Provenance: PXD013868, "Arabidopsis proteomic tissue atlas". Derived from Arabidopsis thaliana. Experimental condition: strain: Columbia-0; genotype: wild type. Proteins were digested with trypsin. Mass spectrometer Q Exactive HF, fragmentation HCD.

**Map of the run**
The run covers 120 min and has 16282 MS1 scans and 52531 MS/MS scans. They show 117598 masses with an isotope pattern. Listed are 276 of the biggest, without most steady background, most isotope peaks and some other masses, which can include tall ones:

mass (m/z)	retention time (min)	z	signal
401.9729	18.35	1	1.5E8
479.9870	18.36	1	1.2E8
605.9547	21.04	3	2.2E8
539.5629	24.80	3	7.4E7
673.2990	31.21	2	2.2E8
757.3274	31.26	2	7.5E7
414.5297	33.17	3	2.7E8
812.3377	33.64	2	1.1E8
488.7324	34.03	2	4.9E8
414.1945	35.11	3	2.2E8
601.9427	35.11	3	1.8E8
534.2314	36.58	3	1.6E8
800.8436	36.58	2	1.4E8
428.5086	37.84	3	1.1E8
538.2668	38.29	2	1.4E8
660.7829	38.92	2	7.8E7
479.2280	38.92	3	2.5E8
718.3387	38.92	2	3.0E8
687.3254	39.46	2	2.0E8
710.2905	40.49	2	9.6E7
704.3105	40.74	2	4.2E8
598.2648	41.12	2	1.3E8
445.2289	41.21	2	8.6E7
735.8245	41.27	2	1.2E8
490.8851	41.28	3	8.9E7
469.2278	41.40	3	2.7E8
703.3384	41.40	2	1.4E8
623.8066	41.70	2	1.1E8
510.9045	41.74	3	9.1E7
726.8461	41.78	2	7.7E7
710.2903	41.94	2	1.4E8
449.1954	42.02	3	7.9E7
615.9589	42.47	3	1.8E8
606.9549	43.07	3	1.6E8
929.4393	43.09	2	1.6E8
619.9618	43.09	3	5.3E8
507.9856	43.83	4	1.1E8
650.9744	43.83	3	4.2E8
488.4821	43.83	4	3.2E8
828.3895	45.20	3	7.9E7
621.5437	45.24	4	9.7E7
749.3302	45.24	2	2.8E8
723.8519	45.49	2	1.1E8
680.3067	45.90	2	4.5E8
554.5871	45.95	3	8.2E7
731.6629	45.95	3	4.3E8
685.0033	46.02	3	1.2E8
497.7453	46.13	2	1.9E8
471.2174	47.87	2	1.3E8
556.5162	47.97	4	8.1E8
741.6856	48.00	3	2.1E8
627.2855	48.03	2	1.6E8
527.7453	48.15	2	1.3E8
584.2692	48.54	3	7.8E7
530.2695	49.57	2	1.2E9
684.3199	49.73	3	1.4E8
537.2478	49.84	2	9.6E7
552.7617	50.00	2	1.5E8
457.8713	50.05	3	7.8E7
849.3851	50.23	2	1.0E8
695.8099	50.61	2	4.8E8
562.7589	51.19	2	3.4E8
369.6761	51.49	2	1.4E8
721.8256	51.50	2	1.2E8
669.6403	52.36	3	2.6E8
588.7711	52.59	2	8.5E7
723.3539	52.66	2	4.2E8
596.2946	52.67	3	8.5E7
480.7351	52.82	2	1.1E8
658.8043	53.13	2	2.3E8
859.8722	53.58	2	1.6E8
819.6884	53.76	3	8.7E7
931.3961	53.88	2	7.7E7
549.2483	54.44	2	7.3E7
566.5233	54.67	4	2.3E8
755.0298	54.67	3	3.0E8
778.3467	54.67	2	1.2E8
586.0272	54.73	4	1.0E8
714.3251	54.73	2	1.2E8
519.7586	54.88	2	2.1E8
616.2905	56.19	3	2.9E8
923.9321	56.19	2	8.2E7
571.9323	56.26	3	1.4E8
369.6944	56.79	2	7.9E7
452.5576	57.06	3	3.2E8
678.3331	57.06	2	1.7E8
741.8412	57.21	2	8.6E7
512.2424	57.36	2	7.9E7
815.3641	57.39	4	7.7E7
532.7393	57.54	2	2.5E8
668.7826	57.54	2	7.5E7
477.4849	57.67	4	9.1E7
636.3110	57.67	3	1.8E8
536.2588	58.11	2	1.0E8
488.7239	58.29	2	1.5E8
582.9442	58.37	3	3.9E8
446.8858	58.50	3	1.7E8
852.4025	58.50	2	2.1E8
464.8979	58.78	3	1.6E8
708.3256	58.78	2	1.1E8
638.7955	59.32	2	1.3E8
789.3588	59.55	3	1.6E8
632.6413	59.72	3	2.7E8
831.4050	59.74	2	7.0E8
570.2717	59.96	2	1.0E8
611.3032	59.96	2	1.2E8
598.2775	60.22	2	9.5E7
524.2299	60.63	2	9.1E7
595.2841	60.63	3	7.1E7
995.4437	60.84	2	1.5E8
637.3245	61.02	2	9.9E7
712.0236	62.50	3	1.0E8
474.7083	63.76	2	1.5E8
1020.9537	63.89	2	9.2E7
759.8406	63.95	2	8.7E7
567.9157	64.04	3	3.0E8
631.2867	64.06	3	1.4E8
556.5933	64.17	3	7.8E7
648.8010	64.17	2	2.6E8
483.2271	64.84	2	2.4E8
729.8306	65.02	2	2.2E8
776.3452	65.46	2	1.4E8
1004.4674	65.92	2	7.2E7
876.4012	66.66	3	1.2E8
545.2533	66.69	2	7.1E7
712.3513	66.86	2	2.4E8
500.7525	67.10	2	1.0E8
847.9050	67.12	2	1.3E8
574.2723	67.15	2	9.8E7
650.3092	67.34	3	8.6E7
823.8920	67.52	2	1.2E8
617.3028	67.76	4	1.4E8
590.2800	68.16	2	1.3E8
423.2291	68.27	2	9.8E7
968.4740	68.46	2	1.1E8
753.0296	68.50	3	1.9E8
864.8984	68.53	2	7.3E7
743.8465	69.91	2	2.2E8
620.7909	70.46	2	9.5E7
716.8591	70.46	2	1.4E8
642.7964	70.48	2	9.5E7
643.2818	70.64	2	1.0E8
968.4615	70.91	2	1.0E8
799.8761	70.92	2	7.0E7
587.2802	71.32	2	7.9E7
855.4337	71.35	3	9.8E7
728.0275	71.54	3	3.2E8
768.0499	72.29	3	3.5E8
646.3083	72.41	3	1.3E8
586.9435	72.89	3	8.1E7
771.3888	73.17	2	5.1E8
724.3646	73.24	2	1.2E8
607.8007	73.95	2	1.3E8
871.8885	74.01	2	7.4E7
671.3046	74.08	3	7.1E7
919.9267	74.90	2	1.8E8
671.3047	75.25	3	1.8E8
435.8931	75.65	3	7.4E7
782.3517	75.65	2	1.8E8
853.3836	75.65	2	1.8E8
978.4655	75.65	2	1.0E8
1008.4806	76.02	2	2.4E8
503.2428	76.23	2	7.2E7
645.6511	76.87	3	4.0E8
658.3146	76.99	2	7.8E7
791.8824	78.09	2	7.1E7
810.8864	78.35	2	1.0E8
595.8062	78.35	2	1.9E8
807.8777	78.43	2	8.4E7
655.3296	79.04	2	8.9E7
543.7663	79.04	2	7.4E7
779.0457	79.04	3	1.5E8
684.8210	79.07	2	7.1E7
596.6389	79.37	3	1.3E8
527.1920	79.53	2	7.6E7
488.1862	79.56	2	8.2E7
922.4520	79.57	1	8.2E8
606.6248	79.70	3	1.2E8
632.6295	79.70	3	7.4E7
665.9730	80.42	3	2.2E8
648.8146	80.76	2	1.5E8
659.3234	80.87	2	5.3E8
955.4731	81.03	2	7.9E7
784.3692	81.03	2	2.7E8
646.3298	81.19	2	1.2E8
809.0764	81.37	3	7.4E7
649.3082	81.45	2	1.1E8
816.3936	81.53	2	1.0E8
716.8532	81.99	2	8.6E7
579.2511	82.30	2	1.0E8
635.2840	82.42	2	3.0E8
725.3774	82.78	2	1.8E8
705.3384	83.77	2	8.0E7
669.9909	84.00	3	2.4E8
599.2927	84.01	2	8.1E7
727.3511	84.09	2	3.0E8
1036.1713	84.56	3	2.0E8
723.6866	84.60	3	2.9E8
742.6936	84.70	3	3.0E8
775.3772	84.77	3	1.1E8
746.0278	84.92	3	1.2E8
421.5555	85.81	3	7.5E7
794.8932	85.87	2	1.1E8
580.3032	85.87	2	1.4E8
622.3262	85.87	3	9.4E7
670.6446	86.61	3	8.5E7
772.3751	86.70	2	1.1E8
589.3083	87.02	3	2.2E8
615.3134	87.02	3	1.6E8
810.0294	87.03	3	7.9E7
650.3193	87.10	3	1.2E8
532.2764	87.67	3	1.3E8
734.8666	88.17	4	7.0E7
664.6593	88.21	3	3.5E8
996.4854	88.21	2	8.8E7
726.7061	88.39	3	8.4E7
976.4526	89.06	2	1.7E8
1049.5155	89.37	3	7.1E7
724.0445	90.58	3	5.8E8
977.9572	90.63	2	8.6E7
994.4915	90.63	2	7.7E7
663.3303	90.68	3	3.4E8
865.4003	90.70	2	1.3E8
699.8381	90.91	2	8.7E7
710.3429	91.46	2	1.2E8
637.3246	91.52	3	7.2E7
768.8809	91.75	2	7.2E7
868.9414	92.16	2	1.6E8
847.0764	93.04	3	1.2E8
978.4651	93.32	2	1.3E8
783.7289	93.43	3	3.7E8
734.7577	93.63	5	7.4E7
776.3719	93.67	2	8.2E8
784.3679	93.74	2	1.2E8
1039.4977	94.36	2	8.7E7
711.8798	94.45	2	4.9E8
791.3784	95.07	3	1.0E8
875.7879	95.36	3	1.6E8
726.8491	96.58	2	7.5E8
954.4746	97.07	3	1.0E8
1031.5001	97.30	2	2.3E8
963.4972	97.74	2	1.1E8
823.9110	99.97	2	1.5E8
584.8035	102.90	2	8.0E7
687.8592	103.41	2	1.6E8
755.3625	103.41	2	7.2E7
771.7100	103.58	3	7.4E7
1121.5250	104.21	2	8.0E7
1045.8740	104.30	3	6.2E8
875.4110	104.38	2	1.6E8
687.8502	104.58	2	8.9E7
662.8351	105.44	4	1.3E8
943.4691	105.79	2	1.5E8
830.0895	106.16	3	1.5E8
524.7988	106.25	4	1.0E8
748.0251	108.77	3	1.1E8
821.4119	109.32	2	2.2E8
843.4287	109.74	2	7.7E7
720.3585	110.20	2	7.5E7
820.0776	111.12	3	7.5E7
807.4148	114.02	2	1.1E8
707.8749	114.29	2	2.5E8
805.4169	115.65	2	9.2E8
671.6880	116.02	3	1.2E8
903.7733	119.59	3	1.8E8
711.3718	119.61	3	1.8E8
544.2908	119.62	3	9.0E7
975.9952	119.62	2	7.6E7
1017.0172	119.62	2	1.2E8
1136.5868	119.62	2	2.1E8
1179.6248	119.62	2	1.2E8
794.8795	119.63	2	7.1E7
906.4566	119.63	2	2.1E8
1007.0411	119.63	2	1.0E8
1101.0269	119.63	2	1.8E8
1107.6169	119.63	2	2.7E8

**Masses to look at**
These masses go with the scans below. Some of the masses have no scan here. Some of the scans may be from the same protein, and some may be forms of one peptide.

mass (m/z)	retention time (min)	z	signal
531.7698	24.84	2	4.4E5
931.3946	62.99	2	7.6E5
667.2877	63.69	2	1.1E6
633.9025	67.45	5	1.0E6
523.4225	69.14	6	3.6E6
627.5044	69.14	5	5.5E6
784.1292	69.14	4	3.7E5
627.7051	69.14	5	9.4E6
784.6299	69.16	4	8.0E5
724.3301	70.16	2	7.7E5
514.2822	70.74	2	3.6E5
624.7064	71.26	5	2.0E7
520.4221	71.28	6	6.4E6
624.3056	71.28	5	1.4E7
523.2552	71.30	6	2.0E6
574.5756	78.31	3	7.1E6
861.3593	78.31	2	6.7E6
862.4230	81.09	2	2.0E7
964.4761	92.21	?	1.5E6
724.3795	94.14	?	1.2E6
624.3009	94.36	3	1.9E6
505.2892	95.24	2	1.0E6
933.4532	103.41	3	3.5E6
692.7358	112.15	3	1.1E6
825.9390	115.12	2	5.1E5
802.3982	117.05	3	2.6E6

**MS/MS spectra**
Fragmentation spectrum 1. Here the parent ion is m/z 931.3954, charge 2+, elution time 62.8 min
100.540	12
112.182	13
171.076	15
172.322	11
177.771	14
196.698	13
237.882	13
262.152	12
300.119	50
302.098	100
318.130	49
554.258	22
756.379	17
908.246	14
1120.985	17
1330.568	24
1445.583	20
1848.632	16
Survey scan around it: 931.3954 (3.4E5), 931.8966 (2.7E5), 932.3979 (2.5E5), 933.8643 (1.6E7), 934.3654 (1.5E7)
Peptide call: STEVDGGDGGNFTAYESR, strong, 90%
From: Clathrin light chain 3 (At3g51890, F4J5M9)
Peak annotations:
ion	m/z
b2-H2O	171.076
y2	262.152
b3-H2O	300.119
b3	318.130
y4	554.258
y13	1330.568
y14	1445.583

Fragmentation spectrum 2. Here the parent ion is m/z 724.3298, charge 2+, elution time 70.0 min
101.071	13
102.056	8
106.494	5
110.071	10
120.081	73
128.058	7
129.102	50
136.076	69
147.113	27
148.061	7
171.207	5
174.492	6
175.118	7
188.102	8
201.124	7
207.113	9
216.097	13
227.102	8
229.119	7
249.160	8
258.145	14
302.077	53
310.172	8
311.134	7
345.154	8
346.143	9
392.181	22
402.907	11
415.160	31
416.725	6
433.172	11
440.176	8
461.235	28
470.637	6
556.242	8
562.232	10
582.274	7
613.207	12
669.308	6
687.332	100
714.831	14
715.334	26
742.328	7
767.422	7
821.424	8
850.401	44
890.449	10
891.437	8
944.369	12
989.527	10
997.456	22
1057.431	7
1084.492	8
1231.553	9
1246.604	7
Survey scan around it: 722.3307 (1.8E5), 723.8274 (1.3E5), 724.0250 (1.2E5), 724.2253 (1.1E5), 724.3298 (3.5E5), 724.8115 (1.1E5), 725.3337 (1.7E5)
Peptide call: QSFSFYPEANEK as its M+1 isotope, very strong, 99%
From: AAA-ATPase At3g28580 (At3g28580, Q9LJJ7)
Peak annotations:
ion	m/z
a1	101.071
immonium E	102.056
immonium F	120.081
y1-H2O	129.102
immonium Y	136.076
y1	147.113
a2	188.102
b2	216.097
internal PE	227.102
y2-H2O	258.145
b3-H2O	345.154
b3-NH3	346.143
b4-NH3	433.172
y4	461.235
y6-H2O	669.308
y6	687.332
prec-H2O²⁺	714.831
prec-H2O²⁺ M+1	715.334
b6-H2O	742.328
y7	850.401
y8	997.456
y9	1084.492
y10	1231.553

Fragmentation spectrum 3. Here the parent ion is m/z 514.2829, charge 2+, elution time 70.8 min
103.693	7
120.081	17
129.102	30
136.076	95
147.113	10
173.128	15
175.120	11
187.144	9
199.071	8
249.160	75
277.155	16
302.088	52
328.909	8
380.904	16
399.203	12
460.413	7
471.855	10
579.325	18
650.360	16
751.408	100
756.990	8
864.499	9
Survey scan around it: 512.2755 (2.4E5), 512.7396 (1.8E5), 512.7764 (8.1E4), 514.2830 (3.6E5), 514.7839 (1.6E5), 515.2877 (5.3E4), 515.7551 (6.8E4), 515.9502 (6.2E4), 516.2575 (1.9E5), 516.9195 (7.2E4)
Peptide call: YLTASAVFR, strong, 90%
From: Tubulin beta-9 chain (TUBB9, P29517) (or a close relative)
Peak annotations:
ion	m/z
immonium F	120.081
immonium Y	136.076
y1	175.120
a2	249.160
b2	277.155
y5	579.325
y6	650.360
y7	751.408
y8	864.499

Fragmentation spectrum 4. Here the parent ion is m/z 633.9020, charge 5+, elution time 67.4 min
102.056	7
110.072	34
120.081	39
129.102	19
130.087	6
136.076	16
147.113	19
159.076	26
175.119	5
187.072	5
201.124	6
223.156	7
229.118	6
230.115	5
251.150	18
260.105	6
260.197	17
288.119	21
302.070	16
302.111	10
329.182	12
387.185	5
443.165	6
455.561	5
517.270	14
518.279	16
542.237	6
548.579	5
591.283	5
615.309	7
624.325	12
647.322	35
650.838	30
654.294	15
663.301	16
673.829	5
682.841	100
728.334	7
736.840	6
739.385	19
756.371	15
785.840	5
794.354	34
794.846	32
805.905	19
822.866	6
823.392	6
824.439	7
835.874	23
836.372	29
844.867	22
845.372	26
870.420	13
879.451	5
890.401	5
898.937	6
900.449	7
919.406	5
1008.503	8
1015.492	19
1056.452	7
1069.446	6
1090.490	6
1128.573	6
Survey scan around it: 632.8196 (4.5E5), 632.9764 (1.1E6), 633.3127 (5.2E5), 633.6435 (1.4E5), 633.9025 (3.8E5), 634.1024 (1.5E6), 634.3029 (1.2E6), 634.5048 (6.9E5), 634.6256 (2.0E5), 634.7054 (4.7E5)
Peptide call: W[+31.9898]SHVTFEHPATFDTLAM[+15.9949]EENKKEEIK, strong, 85%
From: AAA-ATPase At3g28580 (At3g28580, Q9LJJ7)
Peak annotations:
ion	m/z
immonium E	102.056
immonium H	110.072
immonium F	120.081
y1-H2O	129.102
y1-NH3	130.087
y1	147.113
internal VT	201.124
y2	260.197
internal KEE	387.185
b3	443.165
y11³⁺	455.561
y4	518.279
b4	542.237
y10²⁺	647.322
y11-CH4SO²⁺	650.838
b11-H2O²⁺	654.294
b11²⁺	663.301
y11-H2O²⁺	673.829
y11²⁺	682.841
b12²⁺	736.840
y12²⁺	739.385
b13²⁺	794.354
b14-H2O²⁺	835.874
b14-H2O²⁺ M+1	836.372
b14²⁺	844.867
b14²⁺ M+1	845.372
b7	919.406
b8	1056.452
y9-H2O	1128.573

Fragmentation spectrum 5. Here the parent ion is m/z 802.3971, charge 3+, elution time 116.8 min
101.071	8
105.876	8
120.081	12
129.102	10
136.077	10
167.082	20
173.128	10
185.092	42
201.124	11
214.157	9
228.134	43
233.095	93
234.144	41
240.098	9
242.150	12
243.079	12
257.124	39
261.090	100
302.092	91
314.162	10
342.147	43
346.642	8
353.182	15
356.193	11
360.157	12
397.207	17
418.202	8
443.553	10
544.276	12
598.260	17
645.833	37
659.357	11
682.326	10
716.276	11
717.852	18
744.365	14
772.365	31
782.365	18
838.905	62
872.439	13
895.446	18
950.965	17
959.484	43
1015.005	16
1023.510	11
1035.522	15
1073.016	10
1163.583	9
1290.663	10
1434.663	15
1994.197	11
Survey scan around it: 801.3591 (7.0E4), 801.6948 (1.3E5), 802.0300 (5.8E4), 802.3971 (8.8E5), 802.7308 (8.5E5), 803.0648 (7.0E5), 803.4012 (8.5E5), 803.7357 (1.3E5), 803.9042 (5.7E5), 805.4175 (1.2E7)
Peptide call: EMVQQILEAAEQYKAEFYSK, very strong, 99%
From: Clathrin light chain 3 (At3g51890, F4J5M9)
Peak annotations:
ion	m/z
immonium Q	101.071
immonium F	120.081
y1-H2O	129.102
immonium Y	136.077
internal VQ	228.134
a2	233.095
y2	234.144
internal QI	242.150
b2-H2O	243.079
internal QQ	257.124
b2	261.090
b3-H2O	342.147
internal VQQ	356.193
b3	360.157
y3	397.207
y4	544.276
b5-H2O	598.260
y11²⁺	682.326
y12²⁺	717.852
y6	744.365
y13²⁺	782.365
y14²⁺	838.905
y7	872.439
y15²⁺	895.446
y16-NH3²⁺	950.965
y16²⁺	959.484
y17-NH3²⁺	1015.005
y17²⁺	1023.510
y8	1035.522
y9	1163.583
y12	1434.663

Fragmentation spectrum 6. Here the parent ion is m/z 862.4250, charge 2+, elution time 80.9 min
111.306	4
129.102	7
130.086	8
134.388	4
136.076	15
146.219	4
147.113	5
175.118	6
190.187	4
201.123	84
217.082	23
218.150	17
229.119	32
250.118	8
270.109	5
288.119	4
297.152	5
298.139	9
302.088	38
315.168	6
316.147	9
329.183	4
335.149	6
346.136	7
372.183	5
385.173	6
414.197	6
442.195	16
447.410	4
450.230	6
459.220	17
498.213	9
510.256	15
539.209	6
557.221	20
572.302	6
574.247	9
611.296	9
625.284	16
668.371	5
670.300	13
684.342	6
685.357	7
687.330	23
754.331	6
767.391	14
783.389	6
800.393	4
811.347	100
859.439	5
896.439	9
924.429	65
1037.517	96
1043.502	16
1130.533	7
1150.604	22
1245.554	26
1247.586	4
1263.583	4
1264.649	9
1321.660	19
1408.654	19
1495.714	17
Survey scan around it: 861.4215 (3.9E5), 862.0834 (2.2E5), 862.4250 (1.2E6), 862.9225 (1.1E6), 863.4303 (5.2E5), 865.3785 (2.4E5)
Peptide call: DISSGNILLGEDYEAK, very strong, 99%
From: MDIS1-interacting receptor like kinase 2 (MIK2, Q8VZG8)
Peak annotations:
ion	m/z
y1-H2O	129.102
y1-NH3	130.086
immonium Y	136.076
y1	147.113
a2	201.123
y2	218.150
b2	229.119
b3-H2O	298.139
b3	316.147
y3-H2O	329.183
internal SSGN	346.136
b4-H2O	385.173
b5-H2O	442.195
y4	510.256
b6-NH3	557.221
b6	574.247
y5	625.284
b7-NH3	670.300
b7	687.330
y6	754.331
b8-NH3	783.389
y7	811.347
y8	924.429
y9	1037.517
y10	1150.604
y11	1264.649
y12	1321.660
y14	1495.714

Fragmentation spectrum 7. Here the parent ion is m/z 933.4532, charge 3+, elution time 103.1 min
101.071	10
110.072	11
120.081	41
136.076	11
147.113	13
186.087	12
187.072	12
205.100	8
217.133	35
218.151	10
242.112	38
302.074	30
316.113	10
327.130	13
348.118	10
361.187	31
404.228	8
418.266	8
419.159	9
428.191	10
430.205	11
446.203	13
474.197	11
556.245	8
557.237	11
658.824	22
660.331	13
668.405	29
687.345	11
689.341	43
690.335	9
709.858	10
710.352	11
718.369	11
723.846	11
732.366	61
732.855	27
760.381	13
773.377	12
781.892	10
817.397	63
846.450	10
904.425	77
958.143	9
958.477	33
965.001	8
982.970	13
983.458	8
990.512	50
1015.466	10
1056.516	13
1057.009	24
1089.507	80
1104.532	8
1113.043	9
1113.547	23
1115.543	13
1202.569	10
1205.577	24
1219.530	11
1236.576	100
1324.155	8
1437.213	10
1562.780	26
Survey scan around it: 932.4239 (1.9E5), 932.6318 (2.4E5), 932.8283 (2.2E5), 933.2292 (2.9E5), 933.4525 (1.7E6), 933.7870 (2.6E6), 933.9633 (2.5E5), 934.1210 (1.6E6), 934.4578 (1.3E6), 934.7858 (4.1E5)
Peptide call: SGPFGQIFRPDNFVFGQSGAGNNWAK, very strong, 99%
From: Tubulin beta-9 chain (TUBB9, P29517) (or a close relative)
Peak annotations:
ion	m/z
immonium Q	101.071
immonium F	120.081
y1	147.113
internal GQ	186.087
y2	218.151
b3	242.112
internal PDN	327.130
internal NFV	361.187
y3	404.228
b5-H2O	428.191
internal PFGQ	430.205
b5	446.203
internal PDNF	474.197
b6-H2O	556.245
b6-NH3	557.237
b12²⁺	658.824
b7	687.345
y6	689.341
b13-NH3²⁺	723.846
b13²⁺	732.366
y14-H2O²⁺	732.855
y7	760.381
b14-NH3²⁺	773.377
b14²⁺	781.892
y8	817.397
y9	904.425
y18²⁺	982.970
b9	990.512
y10-NH3	1015.466
y19²⁺	1056.516
y19²⁺ M+1	1057.009
y11	1089.507
y20-NH3²⁺	1104.532
y20²⁺	1113.043
y20²⁺ M+1	1113.547
y22²⁺	1205.577
y12-NH3	1219.530
y12	1236.576
b14	1562.780

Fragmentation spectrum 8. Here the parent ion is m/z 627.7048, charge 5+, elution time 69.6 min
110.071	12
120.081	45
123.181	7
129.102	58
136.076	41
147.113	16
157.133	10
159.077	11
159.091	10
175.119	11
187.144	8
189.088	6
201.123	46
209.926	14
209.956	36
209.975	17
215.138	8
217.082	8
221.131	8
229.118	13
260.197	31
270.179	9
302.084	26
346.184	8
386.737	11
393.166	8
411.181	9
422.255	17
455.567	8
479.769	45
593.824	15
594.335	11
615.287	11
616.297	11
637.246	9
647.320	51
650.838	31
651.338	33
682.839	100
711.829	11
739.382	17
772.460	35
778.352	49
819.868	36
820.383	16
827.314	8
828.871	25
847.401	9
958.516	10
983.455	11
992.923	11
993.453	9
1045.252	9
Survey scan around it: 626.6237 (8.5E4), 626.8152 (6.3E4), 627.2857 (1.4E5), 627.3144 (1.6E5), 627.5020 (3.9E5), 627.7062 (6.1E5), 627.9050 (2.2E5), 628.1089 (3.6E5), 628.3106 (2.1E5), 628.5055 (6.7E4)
Peptide call: WSHVTFEHPATFDTLAM[+15.9949]EENKKEEIK as its M+1 isotope, strong, 90%
From: AAA-ATPase At3g28580 (At3g28580, Q9LJJ7)
Peak annotations:
ion	m/z
immonium H	110.071
immonium F	120.081
y1-H2O	129.102
y1	147.113
immonium W	159.091
y2	260.197
b3-H2O	393.166
b3	411.181
y11³⁺	455.567
y10²⁺	647.320
y11-CH4SO²⁺	650.838
y11-CH4SO²⁺ M+1	651.338
y11²⁺	682.839
b12-H2O²⁺	711.829
y12²⁺	739.382
b13²⁺	778.352
b14-H2O²⁺	819.868
b14²⁺	828.871

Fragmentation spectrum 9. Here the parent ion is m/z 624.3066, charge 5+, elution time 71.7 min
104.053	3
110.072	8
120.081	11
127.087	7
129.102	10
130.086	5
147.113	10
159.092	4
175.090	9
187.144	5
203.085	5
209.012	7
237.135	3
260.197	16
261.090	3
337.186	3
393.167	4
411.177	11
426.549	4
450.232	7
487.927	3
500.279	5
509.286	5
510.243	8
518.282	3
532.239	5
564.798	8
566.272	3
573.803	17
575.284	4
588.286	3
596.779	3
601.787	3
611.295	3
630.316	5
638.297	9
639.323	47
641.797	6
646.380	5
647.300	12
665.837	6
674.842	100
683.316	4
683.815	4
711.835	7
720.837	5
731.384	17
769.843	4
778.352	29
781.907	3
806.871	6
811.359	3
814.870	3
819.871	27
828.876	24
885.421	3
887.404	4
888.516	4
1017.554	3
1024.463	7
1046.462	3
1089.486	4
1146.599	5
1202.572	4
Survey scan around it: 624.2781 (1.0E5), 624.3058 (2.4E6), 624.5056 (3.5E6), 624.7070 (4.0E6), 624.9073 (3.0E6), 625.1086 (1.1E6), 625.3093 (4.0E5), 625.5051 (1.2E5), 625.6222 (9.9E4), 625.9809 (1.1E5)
Relative to scan 4, this peptide measures about 47.98 Da lighter. Shared peaks include that scan's y1, y2 and y4.
Peptide call: WSHVTFEHPATFDTLAMEENKKEEIK, very strong, 99%
From: AAA-ATPase At3g28580 (At3g28580, Q9LJJ7)
Peak annotations:
ion	m/z
immonium M	104.053
immonium H	110.072
immonium F	120.081
y1-H2O	129.102
y1-NH3	130.086
y1	147.113
immonium W	159.092
internal AM-CO	175.090
internal AM	203.085
internal HV	237.135
y2	260.197
internal ME	261.090
b3-H2O	393.167
b3	411.177
y10³⁺	426.549
y11³⁺	450.232
y12³⁺	487.927
internal ENKK	500.279
y8²⁺	509.286
b4	510.243
y4	518.282
internal PATFD	532.239
y9-H2O²⁺	564.798
y9²⁺	573.803
b10²⁺	596.779
b5	611.295
y10-H2O²⁺	630.316
b11-H2O²⁺	638.297
y10²⁺	639.323
y5	646.380
b11²⁺	647.300
y11-H2O²⁺	665.837
y11²⁺	674.842
b12-H2O²⁺	711.835
b12²⁺	720.837
y12²⁺	731.384
b13²⁺	778.352
y13²⁺	781.907
b14-H2O²⁺	819.871
b14²⁺	828.876
b15²⁺	885.421
b7	887.404
y7	888.516
y8	1017.554
b8	1024.463
y9	1146.599

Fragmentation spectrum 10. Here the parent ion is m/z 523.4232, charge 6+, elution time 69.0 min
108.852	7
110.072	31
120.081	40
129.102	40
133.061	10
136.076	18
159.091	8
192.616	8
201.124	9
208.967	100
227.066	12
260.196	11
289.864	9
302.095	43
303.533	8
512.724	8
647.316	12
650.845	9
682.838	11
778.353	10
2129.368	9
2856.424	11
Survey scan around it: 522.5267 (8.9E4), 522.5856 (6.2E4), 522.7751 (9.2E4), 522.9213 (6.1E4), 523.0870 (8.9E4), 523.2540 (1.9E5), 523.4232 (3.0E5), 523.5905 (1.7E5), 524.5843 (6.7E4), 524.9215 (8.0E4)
Peptide call: WSHVTFEHPATFDTLAM[+15.9949]EENKKEEIK as its M+2 isotope, weak, 60%
From: AAA-ATPase At3g28580 (At3g28580, Q9LJJ7), if the peptide is right
Peak annotations:
ion	m/z
immonium H	110.072
immonium F	120.081
y1-H2O	129.102
immonium W	159.091
y2	260.196
b11²⁺	647.316
y11-CH4SO²⁺	650.845
y11²⁺	682.838
b13²⁺	778.353

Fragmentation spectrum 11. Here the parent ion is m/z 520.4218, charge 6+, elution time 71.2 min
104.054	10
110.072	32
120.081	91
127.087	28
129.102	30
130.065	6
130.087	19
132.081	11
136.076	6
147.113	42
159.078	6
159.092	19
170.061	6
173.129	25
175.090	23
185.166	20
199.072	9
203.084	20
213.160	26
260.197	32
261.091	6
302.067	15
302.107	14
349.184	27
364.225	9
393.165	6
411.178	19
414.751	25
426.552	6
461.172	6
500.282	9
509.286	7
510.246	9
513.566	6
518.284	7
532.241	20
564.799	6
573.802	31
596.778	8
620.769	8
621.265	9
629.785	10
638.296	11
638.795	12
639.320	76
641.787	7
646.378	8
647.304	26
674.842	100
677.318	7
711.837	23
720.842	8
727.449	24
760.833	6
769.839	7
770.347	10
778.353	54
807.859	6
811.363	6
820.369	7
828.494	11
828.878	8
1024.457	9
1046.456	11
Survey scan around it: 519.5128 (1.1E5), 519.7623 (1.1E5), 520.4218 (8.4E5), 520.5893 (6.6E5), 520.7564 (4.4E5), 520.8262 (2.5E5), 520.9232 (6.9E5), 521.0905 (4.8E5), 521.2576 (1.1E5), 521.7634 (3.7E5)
The same neutral mass as scan 9, in a different charge state. Shared peaks include that scan's y2, y4, y5, y8²⁺, y9²⁺, y10²⁺, y10³⁺ and y11²⁺.
Peptide call: WSHVTFEHPATFDTLAMEENKKEEIK, very strong, 99%
From: AAA-ATPase At3g28580 (At3g28580, Q9LJJ7)
Peak annotations:
ion	m/z
immonium M	104.054
immonium H	110.072
immonium F	120.081
y1-H2O	129.102
y1-NH3	130.087
y1	147.113
immonium W	159.092
internal AM-CO	175.090
internal AM	203.084
y2	260.197
internal ME	261.091
b3-H2O	393.165
b3	411.178
y10³⁺	426.552
internal AMEE	461.172
y8-H2O²⁺	500.282
y8²⁺	509.286
b4	510.246
y4	518.284
internal PATFD	532.241
y9-H2O²⁺	564.799
y9²⁺	573.802
b10²⁺	596.778
b11-H2O²⁺	638.296
b11-H2O²⁺ M+1	638.795
y10²⁺	639.320
y5	646.378
b11²⁺	647.304
y11²⁺	674.842
b12-H2O²⁺	711.837
b12²⁺	720.842
b13²⁺	778.353
b14²⁺	828.878
b8	1024.457

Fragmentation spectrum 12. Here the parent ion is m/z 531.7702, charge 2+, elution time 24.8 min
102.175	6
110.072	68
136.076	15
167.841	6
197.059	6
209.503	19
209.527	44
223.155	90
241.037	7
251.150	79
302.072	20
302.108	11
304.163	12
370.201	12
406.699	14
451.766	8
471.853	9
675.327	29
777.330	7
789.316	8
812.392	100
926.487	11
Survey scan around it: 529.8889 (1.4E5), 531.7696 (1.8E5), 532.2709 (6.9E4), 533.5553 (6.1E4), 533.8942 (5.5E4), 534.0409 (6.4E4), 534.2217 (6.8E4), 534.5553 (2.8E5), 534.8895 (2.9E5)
Peptide call: HIHLEEER, strong, 90%
From: Protein CROWDED NUCLEI 1 (CRWN1, F4HRT5)
Peak annotations:
ion	m/z
immonium H	110.072
a2	223.155
b2	251.150
y2	304.163
b3-H2O	370.201
y6²⁺	406.699
y5	675.327
y6	812.392

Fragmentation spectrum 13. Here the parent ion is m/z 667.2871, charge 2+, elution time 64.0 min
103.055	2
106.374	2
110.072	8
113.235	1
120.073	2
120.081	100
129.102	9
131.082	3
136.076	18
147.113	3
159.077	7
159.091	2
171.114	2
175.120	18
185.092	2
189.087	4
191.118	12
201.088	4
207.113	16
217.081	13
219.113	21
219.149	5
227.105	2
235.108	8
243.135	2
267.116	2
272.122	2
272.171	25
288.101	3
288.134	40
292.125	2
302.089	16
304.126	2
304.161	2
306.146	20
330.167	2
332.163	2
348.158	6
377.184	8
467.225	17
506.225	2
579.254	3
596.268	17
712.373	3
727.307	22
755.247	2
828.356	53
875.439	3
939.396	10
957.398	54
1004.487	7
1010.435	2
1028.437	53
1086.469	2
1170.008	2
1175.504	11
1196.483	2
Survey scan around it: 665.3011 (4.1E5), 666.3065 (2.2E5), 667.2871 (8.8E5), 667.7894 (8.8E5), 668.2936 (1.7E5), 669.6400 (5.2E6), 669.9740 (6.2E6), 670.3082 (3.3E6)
Peptide call: ASFAETMEYER, very strong, 99%
From: Protein CROWDED NUCLEI 1 (CRWN1, F4HRT5)
Peak annotations:
ion	m/z
immonium F	120.081
a2	131.082
immonium Y	136.076
b2	159.077
y1	175.120
internal FA-CO	191.118
internal AE	201.088
internal SF-CO	207.113
internal FA	219.113
internal SF	235.108
b3-H2O	288.134
y2	304.161
b3	306.146
internal FAE	348.158
b4	377.184
y3	467.225
b5	506.225
y9-H2O²⁺	579.254
y4	596.268
y5	727.307
y6	828.356
y7-H2O	939.396
y7	957.398
y8-H2O	1010.435
y8	1028.437
y9	1175.504

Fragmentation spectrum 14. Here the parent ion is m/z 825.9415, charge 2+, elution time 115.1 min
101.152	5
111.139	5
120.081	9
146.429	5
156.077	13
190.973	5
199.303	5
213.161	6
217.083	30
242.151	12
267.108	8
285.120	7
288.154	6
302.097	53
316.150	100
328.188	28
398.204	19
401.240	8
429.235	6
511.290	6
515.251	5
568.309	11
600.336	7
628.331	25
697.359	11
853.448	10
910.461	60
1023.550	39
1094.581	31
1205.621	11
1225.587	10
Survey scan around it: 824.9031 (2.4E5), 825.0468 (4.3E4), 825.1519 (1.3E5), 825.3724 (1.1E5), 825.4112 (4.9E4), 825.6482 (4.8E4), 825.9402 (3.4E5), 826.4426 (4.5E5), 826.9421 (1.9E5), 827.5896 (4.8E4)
Peptide call: TDVIQALGGVEGILEH, very strong, 99%
From: Pre-mRNA-processing-splicing factor 8A (PRP8A, Q9SSD2) (or a close relative)
Peak annotations:
ion	m/z
y1	156.077
internal VI	213.161
b2	217.083
internal IQ	242.151
y2-H2O	267.108
y2	285.120
a3	288.154
b3	316.150
internal DVI	328.188
y3	398.204
a4	401.240
b4	429.235
y4	511.290
y5	568.309
a6	600.336
b6	628.331
y6	697.359
y8	853.448
y9	910.461
y10	1023.550
y11	1094.581
y12-NH3	1205.621

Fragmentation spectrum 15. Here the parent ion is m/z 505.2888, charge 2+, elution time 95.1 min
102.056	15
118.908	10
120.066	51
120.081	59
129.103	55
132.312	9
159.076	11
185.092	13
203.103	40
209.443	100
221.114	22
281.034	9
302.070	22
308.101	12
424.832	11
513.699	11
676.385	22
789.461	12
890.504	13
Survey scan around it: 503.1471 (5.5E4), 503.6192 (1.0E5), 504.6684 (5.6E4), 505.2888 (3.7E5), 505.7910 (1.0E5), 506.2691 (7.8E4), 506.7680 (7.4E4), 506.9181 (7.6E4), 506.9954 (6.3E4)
Peptide call: KLWTFLTT, strong, 90%
From: Protein CROWDED NUCLEI 1 (CRWN1, F4HRT5) (or a close relative)
Peak annotations:
ion	m/z
y1-H2O	102.056
y1	120.066
immonium F	120.081
y2-H2O	203.103
y2	221.114
b5	676.385
b6	789.461
b7	890.504

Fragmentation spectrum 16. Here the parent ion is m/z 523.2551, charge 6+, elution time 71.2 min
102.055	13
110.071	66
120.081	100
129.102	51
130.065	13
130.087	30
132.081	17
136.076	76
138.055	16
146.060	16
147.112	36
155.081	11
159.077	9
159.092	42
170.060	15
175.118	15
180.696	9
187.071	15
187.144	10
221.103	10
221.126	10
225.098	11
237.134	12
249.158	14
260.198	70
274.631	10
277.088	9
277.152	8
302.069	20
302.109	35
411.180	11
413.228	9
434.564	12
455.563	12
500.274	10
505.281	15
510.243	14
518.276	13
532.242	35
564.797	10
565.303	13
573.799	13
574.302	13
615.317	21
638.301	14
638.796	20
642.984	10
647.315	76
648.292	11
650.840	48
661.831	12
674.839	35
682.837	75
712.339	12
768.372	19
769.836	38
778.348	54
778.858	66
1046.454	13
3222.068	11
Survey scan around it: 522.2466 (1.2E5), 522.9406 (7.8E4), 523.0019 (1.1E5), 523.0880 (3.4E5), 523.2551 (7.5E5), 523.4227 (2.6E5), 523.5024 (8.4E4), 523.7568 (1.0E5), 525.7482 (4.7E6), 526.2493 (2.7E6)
Peptide call: WSHVTFEHPATFDTLAM[+15.9949]EENKKEEIK as its M+1 isotope, strong, 90%
From: AAA-ATPase At3g28580 (At3g28580, Q9LJJ7)
Peak annotations:
ion	m/z
immonium E	102.055
immonium H	110.071
immonium F	120.081
y1-H2O	129.102
y1-NH3	130.087
y1	147.112
immonium W	159.092
internal SH	225.098
internal HV	237.134
y2	260.198
b3	411.180
y11³⁺	455.563
y4-H2O	500.274
b4	510.243
y4	518.276
internal PATFD	532.242
y9-H2O²⁺	564.797
y9-H2O²⁺ M+1	565.303
y9²⁺	573.799
y9²⁺ M+1	574.302
b11-H2O²⁺	638.301
y10-NH3²⁺	638.796
b11²⁺	647.315
y11-CH4SO²⁺	650.840
y11²⁺	682.837
b13²⁺	778.348

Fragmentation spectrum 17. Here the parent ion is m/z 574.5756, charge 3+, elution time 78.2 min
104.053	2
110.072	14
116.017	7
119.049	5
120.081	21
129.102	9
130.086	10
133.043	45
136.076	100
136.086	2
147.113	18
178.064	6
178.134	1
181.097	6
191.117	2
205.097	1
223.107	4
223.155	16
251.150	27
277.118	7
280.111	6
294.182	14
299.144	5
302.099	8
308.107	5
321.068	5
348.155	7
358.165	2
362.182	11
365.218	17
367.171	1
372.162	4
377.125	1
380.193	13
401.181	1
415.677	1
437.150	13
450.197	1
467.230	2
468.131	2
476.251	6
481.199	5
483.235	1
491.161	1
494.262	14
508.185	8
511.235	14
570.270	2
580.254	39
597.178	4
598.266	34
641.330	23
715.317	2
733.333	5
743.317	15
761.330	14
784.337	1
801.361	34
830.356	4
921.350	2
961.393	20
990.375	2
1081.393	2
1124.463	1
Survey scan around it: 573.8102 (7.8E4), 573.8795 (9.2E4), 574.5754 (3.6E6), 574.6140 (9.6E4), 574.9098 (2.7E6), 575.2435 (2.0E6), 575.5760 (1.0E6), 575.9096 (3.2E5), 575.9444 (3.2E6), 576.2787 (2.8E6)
Peptide call: HIEMSYC[+57.0215]C[+57.0215]FEAFK, very strong, 99%
From: AAA-ATPase At3g28580 (At3g28580, Q9LJJ7)
Peak annotations:
ion	m/z
immonium M	104.053
immonium H	110.072
immonium F	120.081
y1-H2O	129.102
y1-NH3	130.086
immonium C(cam)	133.043
immonium Y	136.076
y1	147.113
a2	223.155
b2	251.150
internal FE	277.118
internal C[+57.0215]F-CO	280.111
y2	294.182
internal C[+57.0215]F	308.107
internal C[+57.0215]C[+57.0215]	321.068
internal FEA	348.155
b3-H2O	362.182
y3	365.218
b6-H2O²⁺	372.162
b3	380.193
y6²⁺	401.181
internal C[+57.0215]FE	437.150
y4-H2O	476.251
y7²⁺	481.199
y4	494.262
internal C[+57.0215]FEA	508.185
b4	511.235
a5	570.270
b5-H2O	580.254
internal C[+57.0215]C[+57.0215]FE	597.178
b5	598.266
y5	641.330
a6	733.333
b6-H2O	743.317
b6	761.330
y6-NH3	784.337
y6	801.361
y7	961.393
b8	1081.393
y8	1124.463

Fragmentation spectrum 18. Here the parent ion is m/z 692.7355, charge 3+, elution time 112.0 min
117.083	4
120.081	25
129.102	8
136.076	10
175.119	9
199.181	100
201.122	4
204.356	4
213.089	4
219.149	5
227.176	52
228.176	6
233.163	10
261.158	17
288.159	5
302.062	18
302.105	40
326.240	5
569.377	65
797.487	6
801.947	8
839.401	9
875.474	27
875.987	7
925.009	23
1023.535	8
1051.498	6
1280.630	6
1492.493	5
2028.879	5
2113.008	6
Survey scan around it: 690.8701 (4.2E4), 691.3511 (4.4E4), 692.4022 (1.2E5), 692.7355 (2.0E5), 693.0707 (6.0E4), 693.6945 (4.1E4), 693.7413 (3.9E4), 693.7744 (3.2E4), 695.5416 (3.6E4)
Peptide call: IIVFTTNFVDKLDPALIR as its M+1 isotope, strong, 90%
From: AAA-ATPase At3g28580 (At3g28580, Q9LJJ7) (or a close relative)
Peak annotations:
ion	m/z
immonium F	120.081
y1	175.119
a2	199.181
internal DP	213.089
b2	227.176
b3	326.240
y5	569.377
y7	797.487
y14²⁺	801.947
y15²⁺	875.474
y16²⁺	925.009

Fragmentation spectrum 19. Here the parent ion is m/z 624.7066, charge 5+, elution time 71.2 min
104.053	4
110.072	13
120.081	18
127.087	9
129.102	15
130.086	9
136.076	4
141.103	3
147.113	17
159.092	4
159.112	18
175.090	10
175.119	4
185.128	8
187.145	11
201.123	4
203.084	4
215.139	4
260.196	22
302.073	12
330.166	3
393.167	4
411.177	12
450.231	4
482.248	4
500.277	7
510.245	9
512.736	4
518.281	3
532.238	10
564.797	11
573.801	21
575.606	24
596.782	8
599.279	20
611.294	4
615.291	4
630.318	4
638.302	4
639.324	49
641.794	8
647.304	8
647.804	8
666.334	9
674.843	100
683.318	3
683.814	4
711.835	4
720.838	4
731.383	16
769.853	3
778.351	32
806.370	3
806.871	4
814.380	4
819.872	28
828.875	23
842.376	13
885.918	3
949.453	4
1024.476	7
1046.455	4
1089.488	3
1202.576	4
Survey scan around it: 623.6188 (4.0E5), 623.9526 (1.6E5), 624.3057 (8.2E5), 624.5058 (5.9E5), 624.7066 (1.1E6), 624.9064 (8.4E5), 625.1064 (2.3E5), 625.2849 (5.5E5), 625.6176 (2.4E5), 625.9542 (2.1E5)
Peptide call: WSHVTFEHPATFDTLAMEENKKEEIK as its M+2 isotope, very strong, 99%
From: AAA-ATPase At3g28580 (At3g28580, Q9LJJ7)
Peak annotations:
ion	m/z
immonium M	104.053
immonium H	110.072
immonium F	120.081
y1-H2O	129.102
y1-NH3	130.086
y1	147.113
immonium W	159.092
internal AM-CO	175.090
internal LA	185.128
internal TL-CO	187.145
internal VT	201.123
internal AM	203.084
internal TL	215.139
y2	260.196
internal DTL	330.166
b3-H2O	393.167
b3	411.177
y11³⁺	450.231
a4	482.248
b4	510.245
b8²⁺	512.736
y4	518.281
internal PATFD	532.238
y9-H2O²⁺	564.797
y9²⁺	573.801
b10²⁺	596.782
b5	611.294
y10-H2O²⁺	630.318
b11-H2O²⁺	638.302
y10²⁺	639.324
b11²⁺	647.304
b11²⁺ M+1	647.804
y17³⁺	666.334
y11²⁺	674.843
b12-H2O²⁺	711.835
b12²⁺	720.838
y12²⁺	731.383
b13²⁺	778.351
b14-H2O²⁺	819.872
b14²⁺	828.875

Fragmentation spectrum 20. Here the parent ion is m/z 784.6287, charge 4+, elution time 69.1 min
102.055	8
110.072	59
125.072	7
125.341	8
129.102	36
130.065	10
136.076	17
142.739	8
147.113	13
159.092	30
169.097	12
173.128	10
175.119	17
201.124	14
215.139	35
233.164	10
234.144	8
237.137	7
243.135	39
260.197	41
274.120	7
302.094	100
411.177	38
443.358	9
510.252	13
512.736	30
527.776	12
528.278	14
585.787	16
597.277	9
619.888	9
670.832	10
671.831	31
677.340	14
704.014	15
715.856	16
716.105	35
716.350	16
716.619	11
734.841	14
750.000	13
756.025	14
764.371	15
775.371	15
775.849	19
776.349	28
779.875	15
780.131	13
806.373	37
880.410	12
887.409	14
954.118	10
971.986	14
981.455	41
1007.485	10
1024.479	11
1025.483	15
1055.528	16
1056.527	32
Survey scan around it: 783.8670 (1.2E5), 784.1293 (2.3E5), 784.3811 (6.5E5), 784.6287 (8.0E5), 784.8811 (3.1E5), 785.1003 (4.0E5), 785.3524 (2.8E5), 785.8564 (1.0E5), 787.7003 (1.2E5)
Peptide call: WSHVTFEHPATFDTLAM[+15.9949]EENKKEEIK as its M+2 isotope, moderate, 80% or WSHVTFEHPATFDTLAM[+15.9949]EEN[+0.9840]KKEEIK as its M+1 isotope, very weak, 5%
The 1 Da shift has two readings: isotope or deamidation.
From: AAA-ATPase At3g28580 (At3g28580, Q9LJJ7)
Peak annotations under the best match:
ion	m/z
immonium E	102.055
immonium H	110.072
y1-H2O	129.102
y1	147.113
immonium W	159.092
y2	260.197
b2	274.120
b3	411.177
b4	510.252
b8²⁺	512.736
y18³⁺	704.014
y24⁴⁺	715.856
y24⁴⁺ M+1	716.105
y24⁴⁺ M+2	716.350
prec-NH3⁴⁺	779.875
prec-NH3⁴⁺ M+1	780.131
b7	887.409
y24³⁺	954.118
b8	1024.479
b8 M+1	1025.483
y18²⁺	1055.528

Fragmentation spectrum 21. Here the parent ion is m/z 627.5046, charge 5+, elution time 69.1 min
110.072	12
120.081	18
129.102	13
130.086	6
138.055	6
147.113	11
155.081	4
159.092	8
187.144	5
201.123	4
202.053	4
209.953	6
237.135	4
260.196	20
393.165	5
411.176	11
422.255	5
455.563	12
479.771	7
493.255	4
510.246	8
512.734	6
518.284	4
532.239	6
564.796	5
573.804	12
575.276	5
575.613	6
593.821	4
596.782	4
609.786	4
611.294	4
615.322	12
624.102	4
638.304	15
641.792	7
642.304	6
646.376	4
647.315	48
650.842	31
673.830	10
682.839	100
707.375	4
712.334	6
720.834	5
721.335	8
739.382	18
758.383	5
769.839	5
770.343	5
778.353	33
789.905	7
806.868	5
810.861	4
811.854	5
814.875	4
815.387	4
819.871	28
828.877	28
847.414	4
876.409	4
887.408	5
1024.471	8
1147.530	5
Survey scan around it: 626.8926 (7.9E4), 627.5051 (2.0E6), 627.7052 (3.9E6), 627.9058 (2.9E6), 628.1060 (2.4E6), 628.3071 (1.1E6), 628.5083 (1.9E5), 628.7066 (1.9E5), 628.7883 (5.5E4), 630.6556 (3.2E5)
Against scan 9, this peptide measures about 15.99 Da heavier. Shared peaks include that scan's b12²⁺, b13²⁺, b14²⁺, y1, y2, y4, y5 and y9²⁺. Shifted by that mass, divided by the ion's charge: that scan's y11²⁺ to 682.839, y11³⁺ to 455.563, y12²⁺ to 739.382, y12³⁺ to 493.255, y13²⁺ to 789.905.
Peptide call: WSHVTFEHPATFDTLAM[+15.9949]EENKKEEIK, very strong, 99%
From: AAA-ATPase At3g28580 (At3g28580, Q9LJJ7)
Peak annotations:
ion	m/z
immonium H	110.072
immonium F	120.081
y1-H2O	129.102
y1-NH3	130.086
y1	147.113
immonium W	159.092
internal VT	201.123
internal HV	237.135
y2	260.196
b3-H2O	393.165
b3	411.176
y11³⁺	455.563
y12³⁺	493.255
b4	510.246
b8²⁺	512.734
y4	518.284
internal PATFD	532.239
y9-H2O²⁺	564.796
y9²⁺	573.804
b10²⁺	596.782
b5	611.294
prec-NH3⁵⁺	624.102
b11-H2O²⁺	638.304
y5	646.376
y11-CH4SO²⁺	650.842
y11-H2O²⁺	673.830
y11²⁺	682.839
b12²⁺	720.834
b12²⁺ M+1	721.335
y12²⁺	739.382
b13²⁺	778.353
y13²⁺	789.905
b14-H2O²⁺	819.871
b14²⁺	828.877
y14²⁺	847.414
b15-H2O²⁺	876.409
b7	887.408
b8	1024.471

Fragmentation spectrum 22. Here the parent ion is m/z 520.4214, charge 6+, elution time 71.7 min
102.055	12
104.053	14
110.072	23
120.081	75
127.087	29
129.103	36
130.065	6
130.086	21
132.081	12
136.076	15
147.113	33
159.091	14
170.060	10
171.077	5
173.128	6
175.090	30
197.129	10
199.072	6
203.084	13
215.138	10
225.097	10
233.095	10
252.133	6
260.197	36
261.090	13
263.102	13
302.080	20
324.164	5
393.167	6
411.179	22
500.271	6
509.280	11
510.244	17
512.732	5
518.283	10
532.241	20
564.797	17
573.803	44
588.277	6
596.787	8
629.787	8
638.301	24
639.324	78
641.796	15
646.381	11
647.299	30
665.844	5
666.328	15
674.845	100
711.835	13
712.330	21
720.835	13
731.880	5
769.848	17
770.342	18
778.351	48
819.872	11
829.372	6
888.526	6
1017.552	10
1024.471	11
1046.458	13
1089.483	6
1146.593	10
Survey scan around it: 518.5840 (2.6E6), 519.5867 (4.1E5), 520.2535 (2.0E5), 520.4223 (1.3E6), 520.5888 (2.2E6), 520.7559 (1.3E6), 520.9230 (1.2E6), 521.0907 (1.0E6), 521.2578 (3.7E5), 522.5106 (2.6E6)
Same precursor as scan 11. Shared peaks include that scan's y1, y2, y4, y5, y8²⁺, y9²⁺, y10²⁺ and y11²⁺.
Peptide call: WSHVTFEHPATFDTLAMEENKKEEIK, very strong, 99%
From: AAA-ATPase At3g28580 (At3g28580, Q9LJJ7)
Peak annotations:
ion	m/z
immonium E	102.055
immonium M	104.053
immonium H	110.072
immonium F	120.081
y1-H2O	129.103
y1-NH3	130.086
y1	147.113
immonium W	159.091
internal AM-CO	175.090
internal TL-H2O	197.129
internal AM	203.084
internal TL	215.138
internal SH	225.097
internal ME-CO	233.095
y2	260.197
internal ME	261.090
internal FD	263.102
internal SHV	324.164
b3-H2O	393.167
b3	411.179
y4-H2O	500.271
y8²⁺	509.280
b4	510.244
b8²⁺	512.732
y4	518.283
internal PATFD	532.241
y9-H2O²⁺	564.797
y9²⁺	573.803
b10²⁺	596.787
b11-H2O²⁺	638.301
y10²⁺	639.324
y5	646.381
b11²⁺	647.299
y11-H2O²⁺	665.844
y17³⁺	666.328
y11²⁺	674.845
b12-H2O²⁺	711.835
b12-H2O²⁺ M+1	712.330
b12²⁺	720.835
b13²⁺	778.351
b14-H2O²⁺	819.872
y7	888.526
y8	1017.552
b8	1024.471
y9	1146.593

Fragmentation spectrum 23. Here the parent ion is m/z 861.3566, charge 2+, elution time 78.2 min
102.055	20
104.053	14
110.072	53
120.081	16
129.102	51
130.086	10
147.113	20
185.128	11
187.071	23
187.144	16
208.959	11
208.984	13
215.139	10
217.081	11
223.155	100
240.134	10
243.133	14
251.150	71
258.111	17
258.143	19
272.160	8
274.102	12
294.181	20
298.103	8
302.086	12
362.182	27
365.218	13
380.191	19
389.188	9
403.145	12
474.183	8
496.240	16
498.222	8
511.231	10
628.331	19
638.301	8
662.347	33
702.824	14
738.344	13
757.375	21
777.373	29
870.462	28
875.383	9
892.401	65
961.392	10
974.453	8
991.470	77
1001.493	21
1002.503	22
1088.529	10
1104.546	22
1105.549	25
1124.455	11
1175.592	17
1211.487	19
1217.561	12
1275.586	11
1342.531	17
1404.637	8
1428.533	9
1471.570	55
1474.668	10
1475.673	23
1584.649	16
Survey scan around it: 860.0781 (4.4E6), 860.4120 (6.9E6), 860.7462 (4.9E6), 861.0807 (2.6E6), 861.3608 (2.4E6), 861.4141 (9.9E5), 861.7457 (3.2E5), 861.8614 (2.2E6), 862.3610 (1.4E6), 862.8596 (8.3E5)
Same neutral mass as scan 17, at another charge and at about the same time. Shared peaks include that scan's b2, b3, b4, y1, y2, y3, y7 and y8.
Peptide call: HIEMSYC[+57.0215]C[+57.0215]FEAFK, very strong, 99%
From: AAA-ATPase At3g28580 (At3g28580, Q9LJJ7)
Peak annotations:
ion	m/z
immonium E	102.055
immonium M	104.053
immonium H	110.072
immonium F	120.081
y1-H2O	129.102
y1-NH3	130.086
y1	147.113
a2	223.155
b2	251.150
y2	294.181
b3-H2O	362.182
y3	365.218
b3	380.191
b4	511.231
y7	961.392
y8	1124.455
y9	1211.487
y10	1342.531
b11	1428.533
y11	1471.570
y12	1584.649
Looks chimeric with: KEEQIEIMSEGEAIVDDGSNKEK/3 at m/z 860.08, with b2 258.143, b5 628.331, y6 662.347, b6 757.375, y7 777.373, b7 870.462, y8 892.401, y9 991.470, b8 1001.493, b9 1088.529, y10 1104.546, y11 1175.592, b13 1474.668

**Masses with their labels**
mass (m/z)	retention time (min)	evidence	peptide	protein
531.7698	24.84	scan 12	HIHLEEER	CRWN1
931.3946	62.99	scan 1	STEVDGGDGGNFTAYESR	At3g51890
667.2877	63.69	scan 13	ASFAETMEYER	CRWN1
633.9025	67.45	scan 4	W[+31.9898]SHVTFEHPATFDTLAM[+15.9949]EENKKEEIK	At3g28580
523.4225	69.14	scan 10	WSHVTFEHPATFDTLAM[+15.9949]EENKKEEIK as its M+2 isotope (uncertain)	At3g28580, if the peptide is right
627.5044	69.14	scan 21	WSHVTFEHPATFDTLAM[+15.9949]EENKKEEIK	At3g28580
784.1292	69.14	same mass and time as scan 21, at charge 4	WSHVTFEHPATFDTLAM[+15.9949]EENKKEEIK	At3g28580
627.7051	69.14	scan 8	WSHVTFEHPATFDTLAM[+15.9949]EENKKEEIK as its M+1 isotope	At3g28580
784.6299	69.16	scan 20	WSHVTFEHPATFDTLAM[+15.9949]EENKKEEIK as its M+2 isotope (uncertain)	At3g28580
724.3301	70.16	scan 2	QSFSFYPEANEK as its M+1 isotope	At3g28580
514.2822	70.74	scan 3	YLTASAVFR	TUBB9 (or a close relative)
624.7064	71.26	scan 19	WSHVTFEHPATFDTLAMEENKKEEIK as its M+2 isotope	At3g28580
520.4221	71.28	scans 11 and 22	WSHVTFEHPATFDTLAMEENKKEEIK	At3g28580
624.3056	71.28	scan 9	WSHVTFEHPATFDTLAMEENKKEEIK	At3g28580
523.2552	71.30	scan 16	WSHVTFEHPATFDTLAM[+15.9949]EENKKEEIK as its M+1 isotope	At3g28580
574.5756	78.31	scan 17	HIEMSYC[+57.0215]C[+57.0215]FEAFK	At3g28580
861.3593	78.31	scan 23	HIEMSYC[+57.0215]C[+57.0215]FEAFK	At3g28580
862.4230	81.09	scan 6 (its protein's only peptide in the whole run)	DISSGNILLGEDYEAK	MIK2 (rests on one peptide)
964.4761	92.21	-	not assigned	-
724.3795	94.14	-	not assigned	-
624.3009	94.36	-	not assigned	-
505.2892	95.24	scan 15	KLWTFLTT	CRWN1 (or a close relative)
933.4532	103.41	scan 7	SGPFGQIFRPDNFVFGQSGAGNNWAK	TUBB9 (or a close relative)
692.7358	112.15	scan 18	IIVFTTNFVDKLDPALIR as its M+1 isotope	At3g28580 (or a close relative)
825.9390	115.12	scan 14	TDVIQALGGVEGILEH	PRP8A (or a close relative)
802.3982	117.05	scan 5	EMVQQILEAAEQYKAEFYSK	At3g51890

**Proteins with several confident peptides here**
- Scans 1 and 5: 2 peptides of Clathrin light chain 3 (At3g51890, F4J5M9). These scans cover residues 18-35 and 120-139 of its 258 residues.
- Scans 2, 4, 8, 9, 11, 16, 17, 18, 19, 20, 21, 22 and 23: 4 peptides of AAA-ATPase At3g28580 (At3g28580, Q9LJJ7). These scans cover residues 129-140, 194-219, 364-381 and 388-400 of its 500 residues. 1 of the peptides could also come from a close relative. Scan 10 may belong here too.
- Scans 3 and 7: 2 peptides of Tubulin beta-9 chain (TUBB9, P29517). These scans cover residues 78-103 and 310-318 of its 444 residues. Each could also come from a close relative.
- Scans 12, 13 and 15: 3 peptides of Protein CROWDED NUCLEI 1 (CRWN1, F4HRT5). These scans cover residues 552-559, 583-593 and 1125-1132 of its 1132 residues. 1 of the peptides could also come from a close relative.